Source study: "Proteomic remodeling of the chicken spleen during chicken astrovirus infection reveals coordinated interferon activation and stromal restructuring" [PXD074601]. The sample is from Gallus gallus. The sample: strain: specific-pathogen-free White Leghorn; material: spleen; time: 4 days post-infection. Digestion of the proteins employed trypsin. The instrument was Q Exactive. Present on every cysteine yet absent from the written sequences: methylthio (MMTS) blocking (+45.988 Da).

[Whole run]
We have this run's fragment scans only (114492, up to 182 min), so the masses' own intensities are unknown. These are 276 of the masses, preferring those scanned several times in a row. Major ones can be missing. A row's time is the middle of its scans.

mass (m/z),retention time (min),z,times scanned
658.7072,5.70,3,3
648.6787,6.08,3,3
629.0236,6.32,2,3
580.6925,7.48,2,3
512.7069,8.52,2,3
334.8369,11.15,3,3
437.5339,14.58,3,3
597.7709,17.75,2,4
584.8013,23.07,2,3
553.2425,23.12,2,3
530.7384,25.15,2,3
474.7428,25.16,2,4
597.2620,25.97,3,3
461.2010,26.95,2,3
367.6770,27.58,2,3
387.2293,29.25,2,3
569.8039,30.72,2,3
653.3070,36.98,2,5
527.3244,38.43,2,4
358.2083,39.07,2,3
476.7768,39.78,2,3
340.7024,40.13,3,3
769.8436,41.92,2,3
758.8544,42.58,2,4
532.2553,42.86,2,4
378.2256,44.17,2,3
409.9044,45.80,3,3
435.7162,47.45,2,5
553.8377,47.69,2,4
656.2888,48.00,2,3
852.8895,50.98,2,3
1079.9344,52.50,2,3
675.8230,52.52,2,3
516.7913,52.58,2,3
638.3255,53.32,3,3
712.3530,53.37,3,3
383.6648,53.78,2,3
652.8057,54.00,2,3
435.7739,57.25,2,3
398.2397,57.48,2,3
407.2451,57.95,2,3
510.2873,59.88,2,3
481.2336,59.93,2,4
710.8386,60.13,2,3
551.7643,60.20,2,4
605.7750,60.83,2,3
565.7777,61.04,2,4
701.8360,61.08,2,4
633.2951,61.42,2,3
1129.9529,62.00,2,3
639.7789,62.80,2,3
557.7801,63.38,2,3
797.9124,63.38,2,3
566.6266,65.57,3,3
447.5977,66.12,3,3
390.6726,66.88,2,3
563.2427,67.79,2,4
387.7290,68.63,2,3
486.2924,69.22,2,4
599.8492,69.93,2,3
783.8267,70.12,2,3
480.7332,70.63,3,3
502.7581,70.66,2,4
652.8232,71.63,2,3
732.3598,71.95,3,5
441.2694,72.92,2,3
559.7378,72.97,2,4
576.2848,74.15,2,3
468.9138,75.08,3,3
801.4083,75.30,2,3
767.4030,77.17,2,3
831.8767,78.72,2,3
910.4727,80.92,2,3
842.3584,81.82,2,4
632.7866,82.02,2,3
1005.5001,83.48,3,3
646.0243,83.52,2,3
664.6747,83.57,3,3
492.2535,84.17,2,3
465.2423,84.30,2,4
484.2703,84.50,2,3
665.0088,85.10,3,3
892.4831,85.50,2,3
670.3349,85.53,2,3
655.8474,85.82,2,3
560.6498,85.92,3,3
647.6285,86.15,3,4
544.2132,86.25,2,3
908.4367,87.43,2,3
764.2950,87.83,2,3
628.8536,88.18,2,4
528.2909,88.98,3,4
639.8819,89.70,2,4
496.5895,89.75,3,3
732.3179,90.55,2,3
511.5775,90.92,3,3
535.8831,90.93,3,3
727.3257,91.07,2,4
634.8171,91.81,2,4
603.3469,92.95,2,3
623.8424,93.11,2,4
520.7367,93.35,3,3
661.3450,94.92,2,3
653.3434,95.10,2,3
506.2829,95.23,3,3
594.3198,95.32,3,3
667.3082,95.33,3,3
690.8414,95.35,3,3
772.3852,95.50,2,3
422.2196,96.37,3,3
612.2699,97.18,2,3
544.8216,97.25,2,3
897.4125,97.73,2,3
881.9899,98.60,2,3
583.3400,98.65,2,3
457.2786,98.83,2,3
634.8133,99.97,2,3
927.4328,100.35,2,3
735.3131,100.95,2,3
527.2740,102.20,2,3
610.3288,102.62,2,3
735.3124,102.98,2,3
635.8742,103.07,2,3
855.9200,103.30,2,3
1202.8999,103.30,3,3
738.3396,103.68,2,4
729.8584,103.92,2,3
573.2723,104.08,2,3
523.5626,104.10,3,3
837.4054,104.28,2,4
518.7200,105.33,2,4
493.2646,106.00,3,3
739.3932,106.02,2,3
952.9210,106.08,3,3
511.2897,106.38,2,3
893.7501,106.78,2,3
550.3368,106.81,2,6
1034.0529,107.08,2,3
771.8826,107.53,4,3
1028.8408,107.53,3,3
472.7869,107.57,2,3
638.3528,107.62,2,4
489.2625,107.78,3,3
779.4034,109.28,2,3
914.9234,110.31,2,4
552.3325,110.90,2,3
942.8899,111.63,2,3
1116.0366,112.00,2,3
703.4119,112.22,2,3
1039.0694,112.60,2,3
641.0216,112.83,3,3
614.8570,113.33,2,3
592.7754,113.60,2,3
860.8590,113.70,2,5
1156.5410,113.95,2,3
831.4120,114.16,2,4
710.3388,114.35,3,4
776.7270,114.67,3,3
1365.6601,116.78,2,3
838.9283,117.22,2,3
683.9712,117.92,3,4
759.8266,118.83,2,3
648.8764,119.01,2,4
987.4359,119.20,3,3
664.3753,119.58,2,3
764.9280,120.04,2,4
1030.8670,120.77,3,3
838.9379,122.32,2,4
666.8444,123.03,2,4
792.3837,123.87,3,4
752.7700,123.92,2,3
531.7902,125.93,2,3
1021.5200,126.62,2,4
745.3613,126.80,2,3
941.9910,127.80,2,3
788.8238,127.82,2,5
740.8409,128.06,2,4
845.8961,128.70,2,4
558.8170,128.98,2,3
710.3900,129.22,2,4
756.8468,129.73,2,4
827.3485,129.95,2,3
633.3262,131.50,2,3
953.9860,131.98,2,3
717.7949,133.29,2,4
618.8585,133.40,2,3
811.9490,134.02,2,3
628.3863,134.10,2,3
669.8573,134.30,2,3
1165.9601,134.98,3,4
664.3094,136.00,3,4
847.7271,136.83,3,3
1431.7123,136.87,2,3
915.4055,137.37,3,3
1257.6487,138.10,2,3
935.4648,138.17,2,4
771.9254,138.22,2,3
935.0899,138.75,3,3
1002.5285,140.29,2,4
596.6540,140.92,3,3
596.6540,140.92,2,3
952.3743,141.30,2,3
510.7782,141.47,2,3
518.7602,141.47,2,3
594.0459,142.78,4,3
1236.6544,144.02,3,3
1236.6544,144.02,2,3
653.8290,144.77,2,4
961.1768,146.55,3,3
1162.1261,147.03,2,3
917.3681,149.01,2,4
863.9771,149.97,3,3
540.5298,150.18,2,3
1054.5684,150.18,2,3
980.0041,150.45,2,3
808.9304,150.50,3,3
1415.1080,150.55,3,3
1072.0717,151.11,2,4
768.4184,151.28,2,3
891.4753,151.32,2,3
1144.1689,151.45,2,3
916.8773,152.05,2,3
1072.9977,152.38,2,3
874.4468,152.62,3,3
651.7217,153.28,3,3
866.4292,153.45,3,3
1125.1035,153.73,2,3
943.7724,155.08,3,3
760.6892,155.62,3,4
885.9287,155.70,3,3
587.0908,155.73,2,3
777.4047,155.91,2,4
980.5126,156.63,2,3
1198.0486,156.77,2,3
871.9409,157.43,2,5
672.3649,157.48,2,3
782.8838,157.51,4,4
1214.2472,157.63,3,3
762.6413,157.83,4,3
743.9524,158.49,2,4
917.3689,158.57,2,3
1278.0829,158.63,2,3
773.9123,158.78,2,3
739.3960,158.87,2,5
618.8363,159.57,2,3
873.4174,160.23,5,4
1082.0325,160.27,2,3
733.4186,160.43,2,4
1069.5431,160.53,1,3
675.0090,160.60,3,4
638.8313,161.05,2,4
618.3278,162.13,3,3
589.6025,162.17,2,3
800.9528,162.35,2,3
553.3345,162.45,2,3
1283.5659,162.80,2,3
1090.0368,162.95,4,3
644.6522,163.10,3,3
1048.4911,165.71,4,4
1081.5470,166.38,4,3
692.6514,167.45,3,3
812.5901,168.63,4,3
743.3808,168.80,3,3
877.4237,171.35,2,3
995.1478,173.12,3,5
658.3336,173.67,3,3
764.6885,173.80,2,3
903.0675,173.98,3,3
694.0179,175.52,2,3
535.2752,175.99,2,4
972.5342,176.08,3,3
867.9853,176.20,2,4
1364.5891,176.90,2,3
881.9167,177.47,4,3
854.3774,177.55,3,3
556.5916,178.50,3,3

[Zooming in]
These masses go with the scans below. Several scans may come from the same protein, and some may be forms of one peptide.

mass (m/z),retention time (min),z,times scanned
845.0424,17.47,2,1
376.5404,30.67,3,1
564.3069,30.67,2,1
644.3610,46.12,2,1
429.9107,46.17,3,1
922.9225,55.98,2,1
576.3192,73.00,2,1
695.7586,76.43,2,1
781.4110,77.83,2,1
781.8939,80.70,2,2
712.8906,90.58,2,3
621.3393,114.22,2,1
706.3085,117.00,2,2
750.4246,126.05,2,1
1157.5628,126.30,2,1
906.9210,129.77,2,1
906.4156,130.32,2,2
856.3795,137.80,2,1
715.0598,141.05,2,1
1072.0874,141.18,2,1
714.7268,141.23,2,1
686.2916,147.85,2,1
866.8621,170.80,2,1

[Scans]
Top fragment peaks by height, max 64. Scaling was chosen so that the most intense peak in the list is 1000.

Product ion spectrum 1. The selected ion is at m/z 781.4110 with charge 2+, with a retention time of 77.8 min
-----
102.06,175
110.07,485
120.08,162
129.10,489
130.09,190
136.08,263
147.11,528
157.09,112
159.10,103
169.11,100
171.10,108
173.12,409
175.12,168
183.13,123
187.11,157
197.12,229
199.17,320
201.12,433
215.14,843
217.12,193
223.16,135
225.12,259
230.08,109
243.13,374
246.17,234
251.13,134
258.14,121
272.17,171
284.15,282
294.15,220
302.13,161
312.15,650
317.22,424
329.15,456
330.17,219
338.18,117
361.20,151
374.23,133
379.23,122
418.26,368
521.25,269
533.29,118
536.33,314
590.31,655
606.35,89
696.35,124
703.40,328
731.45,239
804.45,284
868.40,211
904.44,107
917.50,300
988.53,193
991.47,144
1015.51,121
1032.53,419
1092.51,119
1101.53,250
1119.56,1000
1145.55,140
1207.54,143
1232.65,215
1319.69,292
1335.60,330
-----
Rank 1: ELSLSNNTLGDTAVK
Match probability: 90%
Peak assignments:
y1 +K 147.11
y3 +AV 317.22
y4 +T 418.26
y5 +D 533.29
y6 +G 590.31
y7 +L 703.40
y8 +T 804.45
y10 +NN 1032.53
y11 +S 1119.56
y12 +L 1232.65
y13 +S 1319.69
b2 +EL 243.13
y1-NH3 130.09
y10-NH3 1015.51
b2-H2O 225.12
b3-H2O 312.15
a1 102.06
a2 215.14

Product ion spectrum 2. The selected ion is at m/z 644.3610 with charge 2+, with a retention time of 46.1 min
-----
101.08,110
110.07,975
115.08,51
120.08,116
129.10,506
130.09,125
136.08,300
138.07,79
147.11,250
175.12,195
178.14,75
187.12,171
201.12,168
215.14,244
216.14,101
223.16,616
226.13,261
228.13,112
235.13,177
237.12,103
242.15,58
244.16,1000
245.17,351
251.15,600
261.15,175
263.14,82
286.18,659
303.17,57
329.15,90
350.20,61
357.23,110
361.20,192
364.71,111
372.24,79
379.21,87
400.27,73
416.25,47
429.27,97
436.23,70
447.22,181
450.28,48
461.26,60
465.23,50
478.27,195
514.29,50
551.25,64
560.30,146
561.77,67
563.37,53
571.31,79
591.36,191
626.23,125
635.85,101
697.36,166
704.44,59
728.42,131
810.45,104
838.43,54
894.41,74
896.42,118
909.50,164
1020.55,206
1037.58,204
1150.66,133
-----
Rank 1: HLQVLHIGENK
Match probability: 99%
Peak assignments:
y1 +K 147.11
y4 +GEN 447.22
y5 +I 560.30
y6 +H 697.36
y7 +L 810.45
y9 +QV 1037.58
y10 +L 1150.66
b2 +HL 251.15
b3 +Q 379.21
b4 +V 478.27
b5 +L 591.36
b6 +H 728.42
b6++ 364.71
b9++ +IGE 514.29
b10++ +N 571.31
y1-H2O 129.10
y9-NH3 1020.55
b3-H2O 361.20
b4-NH3 461.26
a2 223.16
a4 450.28
a5 563.37
parent-NH3++ 635.85
int. QV 228.13
int. LQ 242.15
H immonium 110.07

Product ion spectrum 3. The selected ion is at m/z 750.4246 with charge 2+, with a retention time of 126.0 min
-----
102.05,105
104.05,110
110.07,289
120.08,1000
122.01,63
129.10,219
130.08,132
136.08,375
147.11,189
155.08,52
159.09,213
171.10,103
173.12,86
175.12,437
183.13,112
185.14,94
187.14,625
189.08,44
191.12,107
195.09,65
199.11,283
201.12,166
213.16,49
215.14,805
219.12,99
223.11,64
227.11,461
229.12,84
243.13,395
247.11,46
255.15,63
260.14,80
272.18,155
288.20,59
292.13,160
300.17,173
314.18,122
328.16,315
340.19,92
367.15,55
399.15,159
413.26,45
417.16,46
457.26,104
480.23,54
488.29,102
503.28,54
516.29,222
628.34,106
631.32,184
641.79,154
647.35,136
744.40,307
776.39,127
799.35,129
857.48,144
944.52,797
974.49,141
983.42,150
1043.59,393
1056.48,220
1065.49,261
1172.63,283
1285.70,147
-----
Rank 1: TLLEVSLIDNNLR
Match probability: 99%
Peak assignments:
y1 +R 175.12
y2 +L 288.20
y4 +NN 516.29
y5 +D 631.32
y6 +I 744.40
y7 +L 857.48
y8 +S 944.52
y9 +V 1043.59
y10 +E 1172.63
y11 +L 1285.70
b2 +TL 215.14
b4 +LE 457.26
a2 187.14
E immonium 102.05

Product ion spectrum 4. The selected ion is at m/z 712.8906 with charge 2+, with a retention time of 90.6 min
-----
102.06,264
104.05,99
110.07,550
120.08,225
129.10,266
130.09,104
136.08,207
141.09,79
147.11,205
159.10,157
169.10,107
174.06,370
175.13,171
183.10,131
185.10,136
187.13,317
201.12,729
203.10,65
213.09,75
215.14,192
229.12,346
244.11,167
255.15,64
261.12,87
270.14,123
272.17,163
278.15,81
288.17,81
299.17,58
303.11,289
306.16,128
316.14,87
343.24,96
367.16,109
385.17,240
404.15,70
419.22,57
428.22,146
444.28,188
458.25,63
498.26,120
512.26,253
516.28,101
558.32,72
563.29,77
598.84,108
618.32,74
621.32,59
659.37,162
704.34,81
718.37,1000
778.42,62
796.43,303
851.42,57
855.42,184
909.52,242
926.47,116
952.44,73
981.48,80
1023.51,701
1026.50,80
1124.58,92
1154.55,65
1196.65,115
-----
Rank 1: DLSSIIHTNPSLK
Match probability: 99%
Peak assignments:
y1 +K 147.11
y4 +PSL 444.28
y5 +N 558.32
y6 +T 659.37
y7 +H 796.43
y8 +I 909.52
y11++ +SSI 598.84
b2 +DL 229.12
y1-NH3 130.09
y7-H2O 778.42
b4-H2O 385.17
b5-H2O 498.26
H immonium 110.07

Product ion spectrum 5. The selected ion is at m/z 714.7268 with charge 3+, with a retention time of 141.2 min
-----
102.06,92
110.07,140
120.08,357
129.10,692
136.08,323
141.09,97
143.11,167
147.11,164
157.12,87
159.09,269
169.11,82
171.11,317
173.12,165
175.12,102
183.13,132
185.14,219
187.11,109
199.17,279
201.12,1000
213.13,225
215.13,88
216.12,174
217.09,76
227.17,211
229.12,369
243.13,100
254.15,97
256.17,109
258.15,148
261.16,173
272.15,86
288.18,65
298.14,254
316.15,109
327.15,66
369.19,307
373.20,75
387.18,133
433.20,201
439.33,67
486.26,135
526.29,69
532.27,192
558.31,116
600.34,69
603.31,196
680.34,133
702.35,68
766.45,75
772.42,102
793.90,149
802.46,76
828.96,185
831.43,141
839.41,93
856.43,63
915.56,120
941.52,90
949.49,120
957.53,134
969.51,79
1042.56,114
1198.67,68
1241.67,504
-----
Rank 1: DISAVLSSKPSLLDLAVGDNK
Match probability: 99%
Peak assignments:
y1 +K 147.11
y2 +N 261.16
y4 +GD 433.20
y5 +V 532.27
y6 +A 603.31
y8 +DL 831.43
y12 1241.67
y15++ +SSK 772.42
y16++ +L 828.96
y19++ +SAV 957.53
b2 +DI 229.12
b3 +S 316.15
b5 +AV 486.26
b12 1198.67
a2 201.12
int. SAV 258.15
int. PSLLD 526.29

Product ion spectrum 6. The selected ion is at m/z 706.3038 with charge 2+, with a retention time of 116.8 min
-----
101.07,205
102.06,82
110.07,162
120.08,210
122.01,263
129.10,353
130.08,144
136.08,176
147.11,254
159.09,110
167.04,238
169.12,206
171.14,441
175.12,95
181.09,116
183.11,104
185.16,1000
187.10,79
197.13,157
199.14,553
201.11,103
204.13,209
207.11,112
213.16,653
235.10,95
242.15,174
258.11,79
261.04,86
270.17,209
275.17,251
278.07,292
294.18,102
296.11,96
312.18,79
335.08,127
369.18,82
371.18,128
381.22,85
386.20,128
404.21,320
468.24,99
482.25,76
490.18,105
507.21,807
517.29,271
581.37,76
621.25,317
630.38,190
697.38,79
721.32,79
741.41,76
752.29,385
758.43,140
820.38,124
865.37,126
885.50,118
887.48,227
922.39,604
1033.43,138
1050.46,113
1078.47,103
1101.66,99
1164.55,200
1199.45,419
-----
Rank 1: VLCQGLMNPNCK
Match probability: 99%
Peak assignments:
y1 +K 147.11
y2 +C 296.11
y4 +PN 507.21
y5 +N 621.25
y6 +M 752.29
y7 +L 865.37
y8 +G 922.39
y9 +Q 1050.46
y10 +C 1199.45
b2 +VL 213.16
y4-NH3 490.18
y9-NH3 1033.43
a2 185.16
int. CQG 335.08
Q immonium 101.07

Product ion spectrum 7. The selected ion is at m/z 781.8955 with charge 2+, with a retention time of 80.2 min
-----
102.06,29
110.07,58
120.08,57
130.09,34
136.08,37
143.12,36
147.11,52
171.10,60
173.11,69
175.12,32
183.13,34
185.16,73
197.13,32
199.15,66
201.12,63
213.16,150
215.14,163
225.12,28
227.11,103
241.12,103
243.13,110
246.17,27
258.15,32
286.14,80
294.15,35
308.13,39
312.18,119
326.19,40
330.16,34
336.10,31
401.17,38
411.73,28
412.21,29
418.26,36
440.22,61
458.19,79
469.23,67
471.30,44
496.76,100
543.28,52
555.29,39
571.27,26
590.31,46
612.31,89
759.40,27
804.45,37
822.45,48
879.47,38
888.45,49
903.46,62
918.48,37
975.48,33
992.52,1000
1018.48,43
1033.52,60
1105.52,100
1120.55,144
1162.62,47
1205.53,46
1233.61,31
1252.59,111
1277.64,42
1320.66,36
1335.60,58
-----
Relative to scan 1, the neutral mass is about 0.97 Da heavier. Shared peaks include scan 1's b2, y1, y6 and y8. Shifted by that mass: scan 1's y10 to 1033.52, y11 to 1120.55, y12 to 1233.61, y13 to 1320.66.
Rank 1: ELSLSN[Deamidated]NTLGDTAVK
Match probability: 90%
Lower-ranked matches: ELSLSNN[Deamidated]TLGDTAVK (confidence 10%)
The peaks do not settle the modification site.
Peak assignments, taking the likeliest candidate:
y1 +K 147.11
y6 590.31
y8 +TL 804.45
y9 +N 918.48
y10 +N[Deamidated] 1033.52
y11 +S 1120.55
y12 +L 1233.61
y13 +S 1320.66
b2 +EL 243.13
b3 +S 330.16
y1-NH3 130.09
b2-H2O 225.12
a1 102.06
a2 215.14

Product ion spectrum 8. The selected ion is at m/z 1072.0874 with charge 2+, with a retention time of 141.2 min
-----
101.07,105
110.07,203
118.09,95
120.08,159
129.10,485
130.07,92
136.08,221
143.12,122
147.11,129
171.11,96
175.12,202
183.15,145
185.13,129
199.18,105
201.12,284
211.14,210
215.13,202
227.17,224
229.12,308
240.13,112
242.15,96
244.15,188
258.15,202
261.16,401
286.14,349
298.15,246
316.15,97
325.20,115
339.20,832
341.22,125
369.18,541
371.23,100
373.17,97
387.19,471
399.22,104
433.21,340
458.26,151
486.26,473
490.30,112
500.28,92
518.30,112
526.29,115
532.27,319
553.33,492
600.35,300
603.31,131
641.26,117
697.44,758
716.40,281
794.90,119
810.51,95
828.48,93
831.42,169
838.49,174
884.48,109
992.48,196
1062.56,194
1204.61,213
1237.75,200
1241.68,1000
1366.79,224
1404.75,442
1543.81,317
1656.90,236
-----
Rank 1: DISAVLSSKPSLLDLAVGDNK at M+1
Match probability: 99%
Peak assignments:
y1 +K 147.11
y2 +N 261.16
y4 +GD 433.21
y5 +V 532.27
y6 +A 603.31
y7 +L 716.40
y8 +D 831.42
y12 1241.68
y16 1656.90
b2 +DI 229.12
b3 +S 316.15
b4 +A 387.19
b5 +V 486.26
y1-H2O 129.10
b4-H2O 369.18
b9-NH3 884.48
a2 201.12
a5 458.26
int. SAV-H2O 240.13
int. SAV 258.15
int. ISAV 371.23
int. DLAV 399.22

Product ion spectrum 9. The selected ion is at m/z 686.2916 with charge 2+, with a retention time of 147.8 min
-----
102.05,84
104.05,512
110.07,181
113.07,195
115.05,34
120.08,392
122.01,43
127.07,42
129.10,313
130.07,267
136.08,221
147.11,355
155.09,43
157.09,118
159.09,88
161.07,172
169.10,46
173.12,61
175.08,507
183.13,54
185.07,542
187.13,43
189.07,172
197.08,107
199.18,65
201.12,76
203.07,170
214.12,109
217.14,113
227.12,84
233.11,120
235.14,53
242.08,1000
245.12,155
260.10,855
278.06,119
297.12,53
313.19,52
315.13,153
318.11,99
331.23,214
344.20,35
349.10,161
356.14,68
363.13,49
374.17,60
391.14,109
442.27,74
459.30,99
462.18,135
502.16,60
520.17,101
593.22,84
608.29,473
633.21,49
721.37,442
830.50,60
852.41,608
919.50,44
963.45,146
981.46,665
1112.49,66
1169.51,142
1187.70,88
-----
Rank 1: DSGMEMLCQALK
Match probability: 99%
Peak assignments:
y1 +K 147.11
y3 +AL 331.23
y4 +Q 459.30
y5 +C 608.29
y6 +L 721.37
y7 +M 852.41
y8 +E 981.46
y9 +M 1112.49
y10 +G 1169.51
b2 +DS 203.07
b5 +GME 520.17
y4-NH3 442.27
y8-H2O 963.45
b3-H2O 242.08
b5-H2O 502.16
b6-H2O 633.21
int. GM-CO 161.07
int. GM 189.07
int. CQ 278.06
int. QAL 313.19
int. GME 318.11
int. CQA 349.10
int. EML 374.17
int. LCQA 462.18
E immonium 102.05
M immonium 104.05

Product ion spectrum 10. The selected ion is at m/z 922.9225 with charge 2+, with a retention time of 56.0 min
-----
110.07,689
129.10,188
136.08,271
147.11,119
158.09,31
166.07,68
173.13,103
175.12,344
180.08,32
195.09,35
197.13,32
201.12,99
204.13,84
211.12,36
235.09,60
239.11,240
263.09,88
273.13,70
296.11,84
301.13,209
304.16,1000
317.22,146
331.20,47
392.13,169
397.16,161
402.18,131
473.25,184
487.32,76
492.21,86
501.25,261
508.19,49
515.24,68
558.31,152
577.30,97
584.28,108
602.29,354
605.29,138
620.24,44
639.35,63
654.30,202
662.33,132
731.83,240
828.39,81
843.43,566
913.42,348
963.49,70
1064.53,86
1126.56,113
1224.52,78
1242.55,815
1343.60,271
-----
Rank 1: none found

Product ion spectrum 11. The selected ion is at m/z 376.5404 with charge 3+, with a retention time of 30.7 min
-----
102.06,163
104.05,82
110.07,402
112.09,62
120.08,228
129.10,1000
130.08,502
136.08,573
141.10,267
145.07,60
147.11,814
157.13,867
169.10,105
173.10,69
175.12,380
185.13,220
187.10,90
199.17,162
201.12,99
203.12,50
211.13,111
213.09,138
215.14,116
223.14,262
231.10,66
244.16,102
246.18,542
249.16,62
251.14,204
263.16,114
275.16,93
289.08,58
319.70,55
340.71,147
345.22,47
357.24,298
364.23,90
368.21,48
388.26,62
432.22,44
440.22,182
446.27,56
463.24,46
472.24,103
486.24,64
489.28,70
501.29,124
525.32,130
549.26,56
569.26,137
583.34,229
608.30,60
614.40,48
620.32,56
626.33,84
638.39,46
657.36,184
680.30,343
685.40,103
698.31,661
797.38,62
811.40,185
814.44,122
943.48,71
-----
Rank 1: ALEEARPDVK
Match probability: 99%
Peak assignments:
y1 +K 147.11
y2 +V 246.18
y6 685.40
y7 +E 814.44
y8 +E 943.48
y8++ 472.24
y1-H2O 129.10
y1-NH3 130.08
y8-H2O++ 463.24
a2 157.13
int. ARPD 440.22
E immonium 102.06
R-NH3 immonium 112.09

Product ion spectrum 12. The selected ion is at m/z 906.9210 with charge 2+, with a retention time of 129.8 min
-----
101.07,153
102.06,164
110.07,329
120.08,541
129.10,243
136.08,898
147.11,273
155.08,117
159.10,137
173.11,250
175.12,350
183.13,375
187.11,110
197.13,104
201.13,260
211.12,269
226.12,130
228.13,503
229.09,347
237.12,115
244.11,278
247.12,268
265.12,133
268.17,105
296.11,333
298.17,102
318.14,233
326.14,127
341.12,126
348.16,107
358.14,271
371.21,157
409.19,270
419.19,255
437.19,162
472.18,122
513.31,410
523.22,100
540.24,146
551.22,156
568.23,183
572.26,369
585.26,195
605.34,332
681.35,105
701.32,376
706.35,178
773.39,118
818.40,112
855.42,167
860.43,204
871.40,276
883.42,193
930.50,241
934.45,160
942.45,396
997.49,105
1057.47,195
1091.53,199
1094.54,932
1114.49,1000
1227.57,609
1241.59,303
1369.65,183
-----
Rank 1: LNNNELGDAGIEYLCK at M+1
Match probability: 99%
Peak assignments:
y1 +K 147.11
y2 +C 296.11
y3 +L 409.19
y4 +Y 572.26
y7 +GIE 871.40
y8 +A 942.45
y9 +D 1057.47
y10 +G 1114.49
y11 +L 1227.57
b2 +LN 228.13
b5 +NNE 585.26
y1-H2O 129.10
b5-NH3 568.23
int. NNE 358.14
int. NNNE 472.18
E immonium 102.06
Y immonium 136.08

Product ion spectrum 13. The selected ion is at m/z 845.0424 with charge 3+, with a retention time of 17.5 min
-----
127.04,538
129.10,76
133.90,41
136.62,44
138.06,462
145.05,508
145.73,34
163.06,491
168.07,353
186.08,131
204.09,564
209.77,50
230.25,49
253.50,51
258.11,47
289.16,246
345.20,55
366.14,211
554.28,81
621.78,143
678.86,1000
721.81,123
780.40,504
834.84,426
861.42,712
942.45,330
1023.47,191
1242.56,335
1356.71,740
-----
Rank 1: unassigned

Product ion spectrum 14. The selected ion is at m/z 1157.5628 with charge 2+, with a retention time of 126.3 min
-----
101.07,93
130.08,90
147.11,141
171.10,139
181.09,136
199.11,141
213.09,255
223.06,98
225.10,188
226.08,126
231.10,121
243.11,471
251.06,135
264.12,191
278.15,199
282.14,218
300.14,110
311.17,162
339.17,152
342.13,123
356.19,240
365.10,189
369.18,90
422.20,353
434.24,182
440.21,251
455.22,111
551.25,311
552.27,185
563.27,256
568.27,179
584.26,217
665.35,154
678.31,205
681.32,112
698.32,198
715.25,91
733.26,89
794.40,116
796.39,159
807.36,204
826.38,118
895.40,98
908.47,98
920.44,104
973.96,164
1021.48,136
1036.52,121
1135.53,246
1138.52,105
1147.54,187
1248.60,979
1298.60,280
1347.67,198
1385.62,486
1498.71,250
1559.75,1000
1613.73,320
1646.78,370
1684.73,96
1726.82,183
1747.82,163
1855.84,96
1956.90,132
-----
Rank 1: QNLTELDLSYNTLEDEGVMK at M+2
Match probability: 90%
Peak assignments:
y1 +K 147.11
y2 +M 278.15
y4 +GV 434.24
y6 +DE 678.31
y7 +E 807.36
y8 +L 920.44
y9 +T 1021.48
y10 +N 1135.53
y10++ 568.27
y11 +Y 1298.60
y12 +S 1385.62
y13 +L 1498.71
y14 +D 1613.73
y15 +L 1726.82
y16 +E 1855.84
y17 +T 1956.90
b2 +QN 243.11
b3 +L 356.19
b2-H2O 225.10
b2-NH3 226.08
b3-NH3 339.17
b4-NH3 440.21
b7-H2O 796.39
a1 101.07
parent-H2O++ 1147.54

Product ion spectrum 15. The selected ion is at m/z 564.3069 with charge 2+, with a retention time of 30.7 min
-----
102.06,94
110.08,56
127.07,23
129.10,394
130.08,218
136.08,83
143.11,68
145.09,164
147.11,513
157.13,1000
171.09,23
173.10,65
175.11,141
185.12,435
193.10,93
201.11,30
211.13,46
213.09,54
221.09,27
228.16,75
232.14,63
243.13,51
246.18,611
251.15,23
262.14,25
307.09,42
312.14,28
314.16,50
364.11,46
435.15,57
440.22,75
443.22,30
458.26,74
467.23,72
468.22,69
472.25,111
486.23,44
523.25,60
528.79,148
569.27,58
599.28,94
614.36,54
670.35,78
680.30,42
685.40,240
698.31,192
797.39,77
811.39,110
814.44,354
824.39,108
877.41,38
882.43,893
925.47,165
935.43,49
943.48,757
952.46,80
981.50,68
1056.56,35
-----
Same neutral mass as scan 11, at another charge and at about the same time. Recurring here: scan 11's y1, y2, y6, y7, y8 and y8++.
Rank 1: ALEEARPDVK
Match probability: 99%
Peak assignments:
y1 +K 147.11
y2 +V 246.18
y4 +PD 458.26
y5 +R 614.36
y6 +A 685.40
y7 +E 814.44
y8 +E 943.48
y8++ 472.25
y9 +L 1056.56
y9++ 528.79
b4 443.22
b6 +AR 670.35
b8 +PD 882.43
b9 +V 981.50
y1-H2O 129.10
y8-H2O 925.47
a2 157.13
int. PD 213.09
int. LE 243.13
int. ARPD 440.22
E immonium 102.06

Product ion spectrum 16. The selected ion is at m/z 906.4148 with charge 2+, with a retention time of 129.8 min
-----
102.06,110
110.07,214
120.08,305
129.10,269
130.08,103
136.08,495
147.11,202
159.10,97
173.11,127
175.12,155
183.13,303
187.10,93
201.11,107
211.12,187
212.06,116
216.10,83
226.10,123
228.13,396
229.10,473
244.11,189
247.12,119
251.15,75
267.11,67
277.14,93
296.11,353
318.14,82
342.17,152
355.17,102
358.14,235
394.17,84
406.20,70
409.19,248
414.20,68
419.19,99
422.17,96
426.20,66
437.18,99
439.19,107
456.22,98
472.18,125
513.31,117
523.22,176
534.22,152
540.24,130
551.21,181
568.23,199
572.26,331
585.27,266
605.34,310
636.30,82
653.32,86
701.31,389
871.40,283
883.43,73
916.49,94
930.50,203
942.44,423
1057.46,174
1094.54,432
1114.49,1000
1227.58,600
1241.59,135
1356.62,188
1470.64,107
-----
Rank 1: LNNNELGDAGIEYLCK
Match probability: 99%
Peak assignments:
y1 +K 147.11
y2 +C 296.11
y3 +L 409.19
y4 +Y 572.26
y7 +GIE 871.40
y8 +A 942.44
y9 +D 1057.46
y10 +G 1114.49
y11 +L 1227.58
y12 +E 1356.62
y13 +N 1470.64
b2 +LN 228.13
b3 +N 342.17
b4 +N 456.22
b5 +E 585.27
b4-NH3 439.19
b5-NH3 568.23
int. NNE 358.14
int. IEY 406.20
int. NELG 414.20
int. NNNE 472.18
E immonium 102.06
Y immonium 136.08

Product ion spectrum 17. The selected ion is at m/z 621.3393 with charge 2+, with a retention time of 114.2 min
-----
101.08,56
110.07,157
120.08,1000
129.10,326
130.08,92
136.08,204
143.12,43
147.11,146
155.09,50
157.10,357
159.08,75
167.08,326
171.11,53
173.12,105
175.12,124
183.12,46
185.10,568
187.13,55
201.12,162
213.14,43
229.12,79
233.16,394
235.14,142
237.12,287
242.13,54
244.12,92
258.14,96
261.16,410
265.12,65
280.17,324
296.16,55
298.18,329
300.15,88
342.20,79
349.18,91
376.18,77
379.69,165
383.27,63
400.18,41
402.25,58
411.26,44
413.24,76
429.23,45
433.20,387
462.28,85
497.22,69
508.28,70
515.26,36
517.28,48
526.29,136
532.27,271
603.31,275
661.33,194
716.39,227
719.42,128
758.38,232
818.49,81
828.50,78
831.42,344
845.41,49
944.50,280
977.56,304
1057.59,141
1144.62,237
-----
Against scan 5, this peptide measures about 900.49 Da lighter. Recurring here: scan 5's y1, y2, y4, y5, y6 and y8. Moved by the same mass: that scan's b12 to 298.18 (b3 here).
Rank 1: PSLLDLAVGDNK
Match probability: 99%
Peak assignments:
y1 +K 147.11
y2 +N 261.16
y3 +D 376.18
y4 +G 433.20
y5 +V 532.27
y6 +A 603.31
y7 +L 716.39
y8 +D 831.42
y9 +L 944.50
y10 +L 1057.59
y11 +S 1144.62
b3 +PSL 298.18
b4 +L 411.26
b5 +D 526.29
y1-H2O 129.10
y1-NH3 130.08
b2-H2O 167.08
b3-H2O 280.17
b5-H2O 508.28
a2 157.10
int. AV-CO 143.12
int. AV 171.11
int. SL 201.12
int. LD 229.12
int. DLA 300.15
int. LLD 342.20
int. LDLA 413.24
int. SLLD 429.23

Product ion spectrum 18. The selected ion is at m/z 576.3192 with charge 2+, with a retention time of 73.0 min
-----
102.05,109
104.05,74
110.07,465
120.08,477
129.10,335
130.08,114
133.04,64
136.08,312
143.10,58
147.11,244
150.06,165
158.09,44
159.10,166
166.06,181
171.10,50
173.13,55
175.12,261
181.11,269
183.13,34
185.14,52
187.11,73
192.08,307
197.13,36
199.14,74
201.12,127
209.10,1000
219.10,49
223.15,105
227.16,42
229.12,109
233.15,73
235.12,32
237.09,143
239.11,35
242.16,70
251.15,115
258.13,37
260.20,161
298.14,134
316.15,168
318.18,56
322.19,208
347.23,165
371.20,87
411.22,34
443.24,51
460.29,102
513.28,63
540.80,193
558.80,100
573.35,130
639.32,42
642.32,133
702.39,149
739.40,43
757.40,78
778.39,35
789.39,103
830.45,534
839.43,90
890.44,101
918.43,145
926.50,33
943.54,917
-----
Rank 1: AHLQELWVR
Match probability: 99%
Peak assignments:
y1 +R 175.12
y4 +LWV 573.35
y5 +E 702.39
y6 +Q 830.45
y7 +L 943.54
y8++ +H 540.80
b2 +AH 209.10
b3 +L 322.19
y1-NH3 158.09
y3-NH3 443.24
a2 181.11
E immonium 102.05
H immonium 110.07

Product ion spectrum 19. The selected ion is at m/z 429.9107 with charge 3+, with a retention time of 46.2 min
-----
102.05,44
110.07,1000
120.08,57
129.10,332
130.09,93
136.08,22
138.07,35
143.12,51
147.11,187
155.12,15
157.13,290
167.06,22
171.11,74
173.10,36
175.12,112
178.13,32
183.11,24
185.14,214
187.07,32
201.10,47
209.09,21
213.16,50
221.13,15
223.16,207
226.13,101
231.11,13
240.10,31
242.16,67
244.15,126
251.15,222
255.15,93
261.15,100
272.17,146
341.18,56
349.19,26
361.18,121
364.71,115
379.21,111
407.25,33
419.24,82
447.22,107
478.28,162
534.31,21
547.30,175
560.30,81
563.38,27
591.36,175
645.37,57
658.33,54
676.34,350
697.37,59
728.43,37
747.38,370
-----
Same neutral mass as scan 2, at another charge and at about the same time. Shared peaks include scan 2's b3, b4, b5, b6++, y1, y4, y5 and y6.
Rank 1: HLQVLHIGENK
Match probability: 99%
Peak assignments:
y1 +K 147.11
y2 +N 261.15
y4 +GE 447.22
y5 +I 560.30
y6 +H 697.37
y6++ 349.19
b2 +HL 251.15
b3 +Q 379.21
b4 +V 478.28
b5 +L 591.36
b6++ +H 364.71
y1-NH3 130.09
a2 223.16
int. GE 187.07
int. VL 213.16
H immonium 110.07

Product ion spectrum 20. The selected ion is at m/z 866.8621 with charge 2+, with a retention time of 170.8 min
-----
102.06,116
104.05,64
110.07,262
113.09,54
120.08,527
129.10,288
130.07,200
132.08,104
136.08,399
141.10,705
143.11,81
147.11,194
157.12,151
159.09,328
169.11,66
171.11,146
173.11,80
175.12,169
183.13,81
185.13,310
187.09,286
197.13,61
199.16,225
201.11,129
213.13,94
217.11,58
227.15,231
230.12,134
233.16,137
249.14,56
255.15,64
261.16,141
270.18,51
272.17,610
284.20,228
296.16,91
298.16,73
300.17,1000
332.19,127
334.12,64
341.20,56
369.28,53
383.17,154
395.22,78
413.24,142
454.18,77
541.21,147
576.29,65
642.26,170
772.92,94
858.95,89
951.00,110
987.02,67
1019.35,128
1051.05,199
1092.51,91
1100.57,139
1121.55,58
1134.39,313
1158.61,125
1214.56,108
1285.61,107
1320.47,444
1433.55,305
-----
Rank 1: LWLWDCDLTSASCK
Match probability: 99%
Peak assignments:
y1 +K 147.11
y4 +ASC 454.18
y5 +S 541.21
y6 +T 642.26
y10 1134.39
y11 +W 1320.47
y12 +L 1433.55
b2 +LW 300.17
a2 272.17
W immonium 159.09

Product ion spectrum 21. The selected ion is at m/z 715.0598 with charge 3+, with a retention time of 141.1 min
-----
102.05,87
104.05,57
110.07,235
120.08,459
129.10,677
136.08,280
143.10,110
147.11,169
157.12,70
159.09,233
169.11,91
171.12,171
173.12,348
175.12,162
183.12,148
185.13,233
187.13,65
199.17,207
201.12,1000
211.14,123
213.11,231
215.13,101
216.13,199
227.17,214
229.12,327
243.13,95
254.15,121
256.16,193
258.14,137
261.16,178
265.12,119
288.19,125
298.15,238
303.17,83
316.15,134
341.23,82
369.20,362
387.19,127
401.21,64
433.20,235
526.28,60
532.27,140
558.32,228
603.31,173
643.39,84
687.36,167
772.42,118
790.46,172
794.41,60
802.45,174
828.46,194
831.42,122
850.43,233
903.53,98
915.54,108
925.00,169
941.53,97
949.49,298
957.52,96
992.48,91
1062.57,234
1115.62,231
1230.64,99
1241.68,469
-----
Rank 1: DISAVLSSKPSLLDLAVGDNK at M+1
Match probability: 99%
Peak assignments:
y1 +K 147.11
y2 +N 261.16
y4 +GD 433.20
y5 +V 532.27
y6 +A 603.31
y8 +DL 831.42
y12 1241.68
y15++ +SSK 772.42
y19++ 957.52
b2 +DI 229.12
b3 +S 316.15
b4 +A 387.19
b19++ 941.53
a2 201.12
int. SAV 258.14
int. SSK 303.17
int. PSLLD 526.28

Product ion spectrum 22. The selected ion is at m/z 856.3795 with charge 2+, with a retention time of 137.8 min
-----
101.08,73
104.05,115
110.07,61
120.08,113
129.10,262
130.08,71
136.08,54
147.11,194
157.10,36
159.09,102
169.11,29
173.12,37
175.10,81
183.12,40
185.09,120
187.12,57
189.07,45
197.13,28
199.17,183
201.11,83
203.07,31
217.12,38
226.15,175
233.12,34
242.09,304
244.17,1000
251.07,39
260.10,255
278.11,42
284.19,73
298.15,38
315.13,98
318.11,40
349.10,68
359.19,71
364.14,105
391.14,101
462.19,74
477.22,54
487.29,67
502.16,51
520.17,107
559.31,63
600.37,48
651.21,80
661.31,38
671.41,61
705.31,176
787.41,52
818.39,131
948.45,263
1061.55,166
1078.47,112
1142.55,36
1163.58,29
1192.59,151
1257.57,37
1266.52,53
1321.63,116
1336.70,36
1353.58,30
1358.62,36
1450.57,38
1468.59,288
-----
Against scan 9, this peptide measures about 340.18 Da heavier. The peaks in common include scan 9's b2, b5 and y1. Shifted by that mass: that scan's y3 to 671.41 (y6 here), y5 to 948.45 (y8 here), y6 to 1061.55 (y9 here), y7 to 1192.59 (y10 here), y8 to 1321.63 (y11 here).
Rank 1: DSGMEMLCQALKDPK
Match probability: 99%
Peak assignments:
y1 +K 147.11
y2 +P 244.17
y3 +D 359.19
y4 +K 487.29
y5 +L 600.37
y6 +A 671.41
y8 +CQ 948.45
y9 +L 1061.55
y10 +M 1192.59
y11 +E 1321.63
y11++ 661.31
b2 +DS 203.07
b5 +GME 520.17
b6 +M 651.21
b12 1353.58
b13 +D 1468.59
b5-H2O 502.16
b13-H2O 1450.57
int. GM 189.07
int. GME 318.11
int. CQA 349.10
int. LCQA 462.19
M immonium 104.05

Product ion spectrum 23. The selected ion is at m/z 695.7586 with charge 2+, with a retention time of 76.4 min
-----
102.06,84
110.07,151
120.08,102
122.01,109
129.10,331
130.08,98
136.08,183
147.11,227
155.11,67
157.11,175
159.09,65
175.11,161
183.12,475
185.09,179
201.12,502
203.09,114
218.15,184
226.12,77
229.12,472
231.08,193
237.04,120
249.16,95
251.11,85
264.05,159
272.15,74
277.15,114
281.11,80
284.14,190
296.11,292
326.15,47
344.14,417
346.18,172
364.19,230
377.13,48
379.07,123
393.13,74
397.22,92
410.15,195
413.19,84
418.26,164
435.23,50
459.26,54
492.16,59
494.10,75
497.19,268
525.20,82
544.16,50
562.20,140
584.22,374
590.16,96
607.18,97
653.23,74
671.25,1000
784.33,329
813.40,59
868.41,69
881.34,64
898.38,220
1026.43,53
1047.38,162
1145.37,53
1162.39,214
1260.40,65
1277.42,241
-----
Rank 1: LDDCNLSSSNCK
Match probability: 99%
Peak assignments:
y1 +K 147.11
y2 +C 296.11
y3 +N 410.15
y4 +S 497.19
y5 +S 584.22
y6 +S 671.25
y7 +L 784.33
y8 +N 898.38
y9 +C 1047.38
y10 +D 1162.39
y11 +D 1277.42
b2 +LD 229.12
b3 +D 344.14
b5 +CN 607.18
y3-NH3 393.13
y6-H2O 653.23
y8-NH3 881.34
y10-NH3 1145.37
y11-NH3 1260.40
b5-NH3 590.16
a2 201.12
int. CN 264.05
int. CNL 377.13
int. DCN 379.07
int. DCNL 492.16
int. DDCN 494.10

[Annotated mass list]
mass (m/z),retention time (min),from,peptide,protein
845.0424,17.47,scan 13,unassigned,-
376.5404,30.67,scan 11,ALEEARPDVK,RNH1
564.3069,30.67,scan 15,ALEEARPDVK,RNH1
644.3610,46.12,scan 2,HLQVLHIGENK,RNH1
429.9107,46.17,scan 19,HLQVLHIGENK,RNH1
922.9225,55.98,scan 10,unassigned,-
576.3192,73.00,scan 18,AHLQELWVR,RNH1
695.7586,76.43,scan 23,LDDCNLSSSNCK,RNH1
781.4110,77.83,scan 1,ELSLSNNTLGDTAVK,RNH1
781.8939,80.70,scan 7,ELSLSN[Deamidated]NTLGDTAVK (site uncertain),RNH1
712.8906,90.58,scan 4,DLSSIIHTNPSLK,RNH1
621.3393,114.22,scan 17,PSLLDLAVGDNK,RNH1
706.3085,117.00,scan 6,VLCQGLMNPNCK,RNH1
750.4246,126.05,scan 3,TLLEVSLIDNNLR,RNH1
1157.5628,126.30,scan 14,QNLTELDLSYNTLEDEGVMK at M+2,RNH1
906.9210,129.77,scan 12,LNNNELGDAGIEYLCK at M+1,RNH1
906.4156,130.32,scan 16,LNNNELGDAGIEYLCK,RNH1
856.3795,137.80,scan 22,DSGMEMLCQALKDPK,RNH1
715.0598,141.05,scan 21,DISAVLSSKPSLLDLAVGDNK at M+1,RNH1
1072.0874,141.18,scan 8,DISAVLSSKPSLLDLAVGDNK at M+1,RNH1
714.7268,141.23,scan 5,DISAVLSSKPSLLDLAVGDNK,RNH1
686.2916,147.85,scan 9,DSGMEMLCQALK,RNH1
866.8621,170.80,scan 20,LWLWDCDLTSASCK,RNH1

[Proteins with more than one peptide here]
- Scans 1, 2, 3, 4, 5, 6, 7, 8, 9, 11, 12, 14, 15, 16, 17, 18, 19, 20, 21, 22 and 23: 15 peptides of Ribonuclease inhibitor (RNH1, A0A8V1A8L5). These scans cover residues 165-189, 193-208, 262-273, 304-318, 348-368, 391-404, 415-451, 472-482, 528-547 and 579-588 of its 591 residues.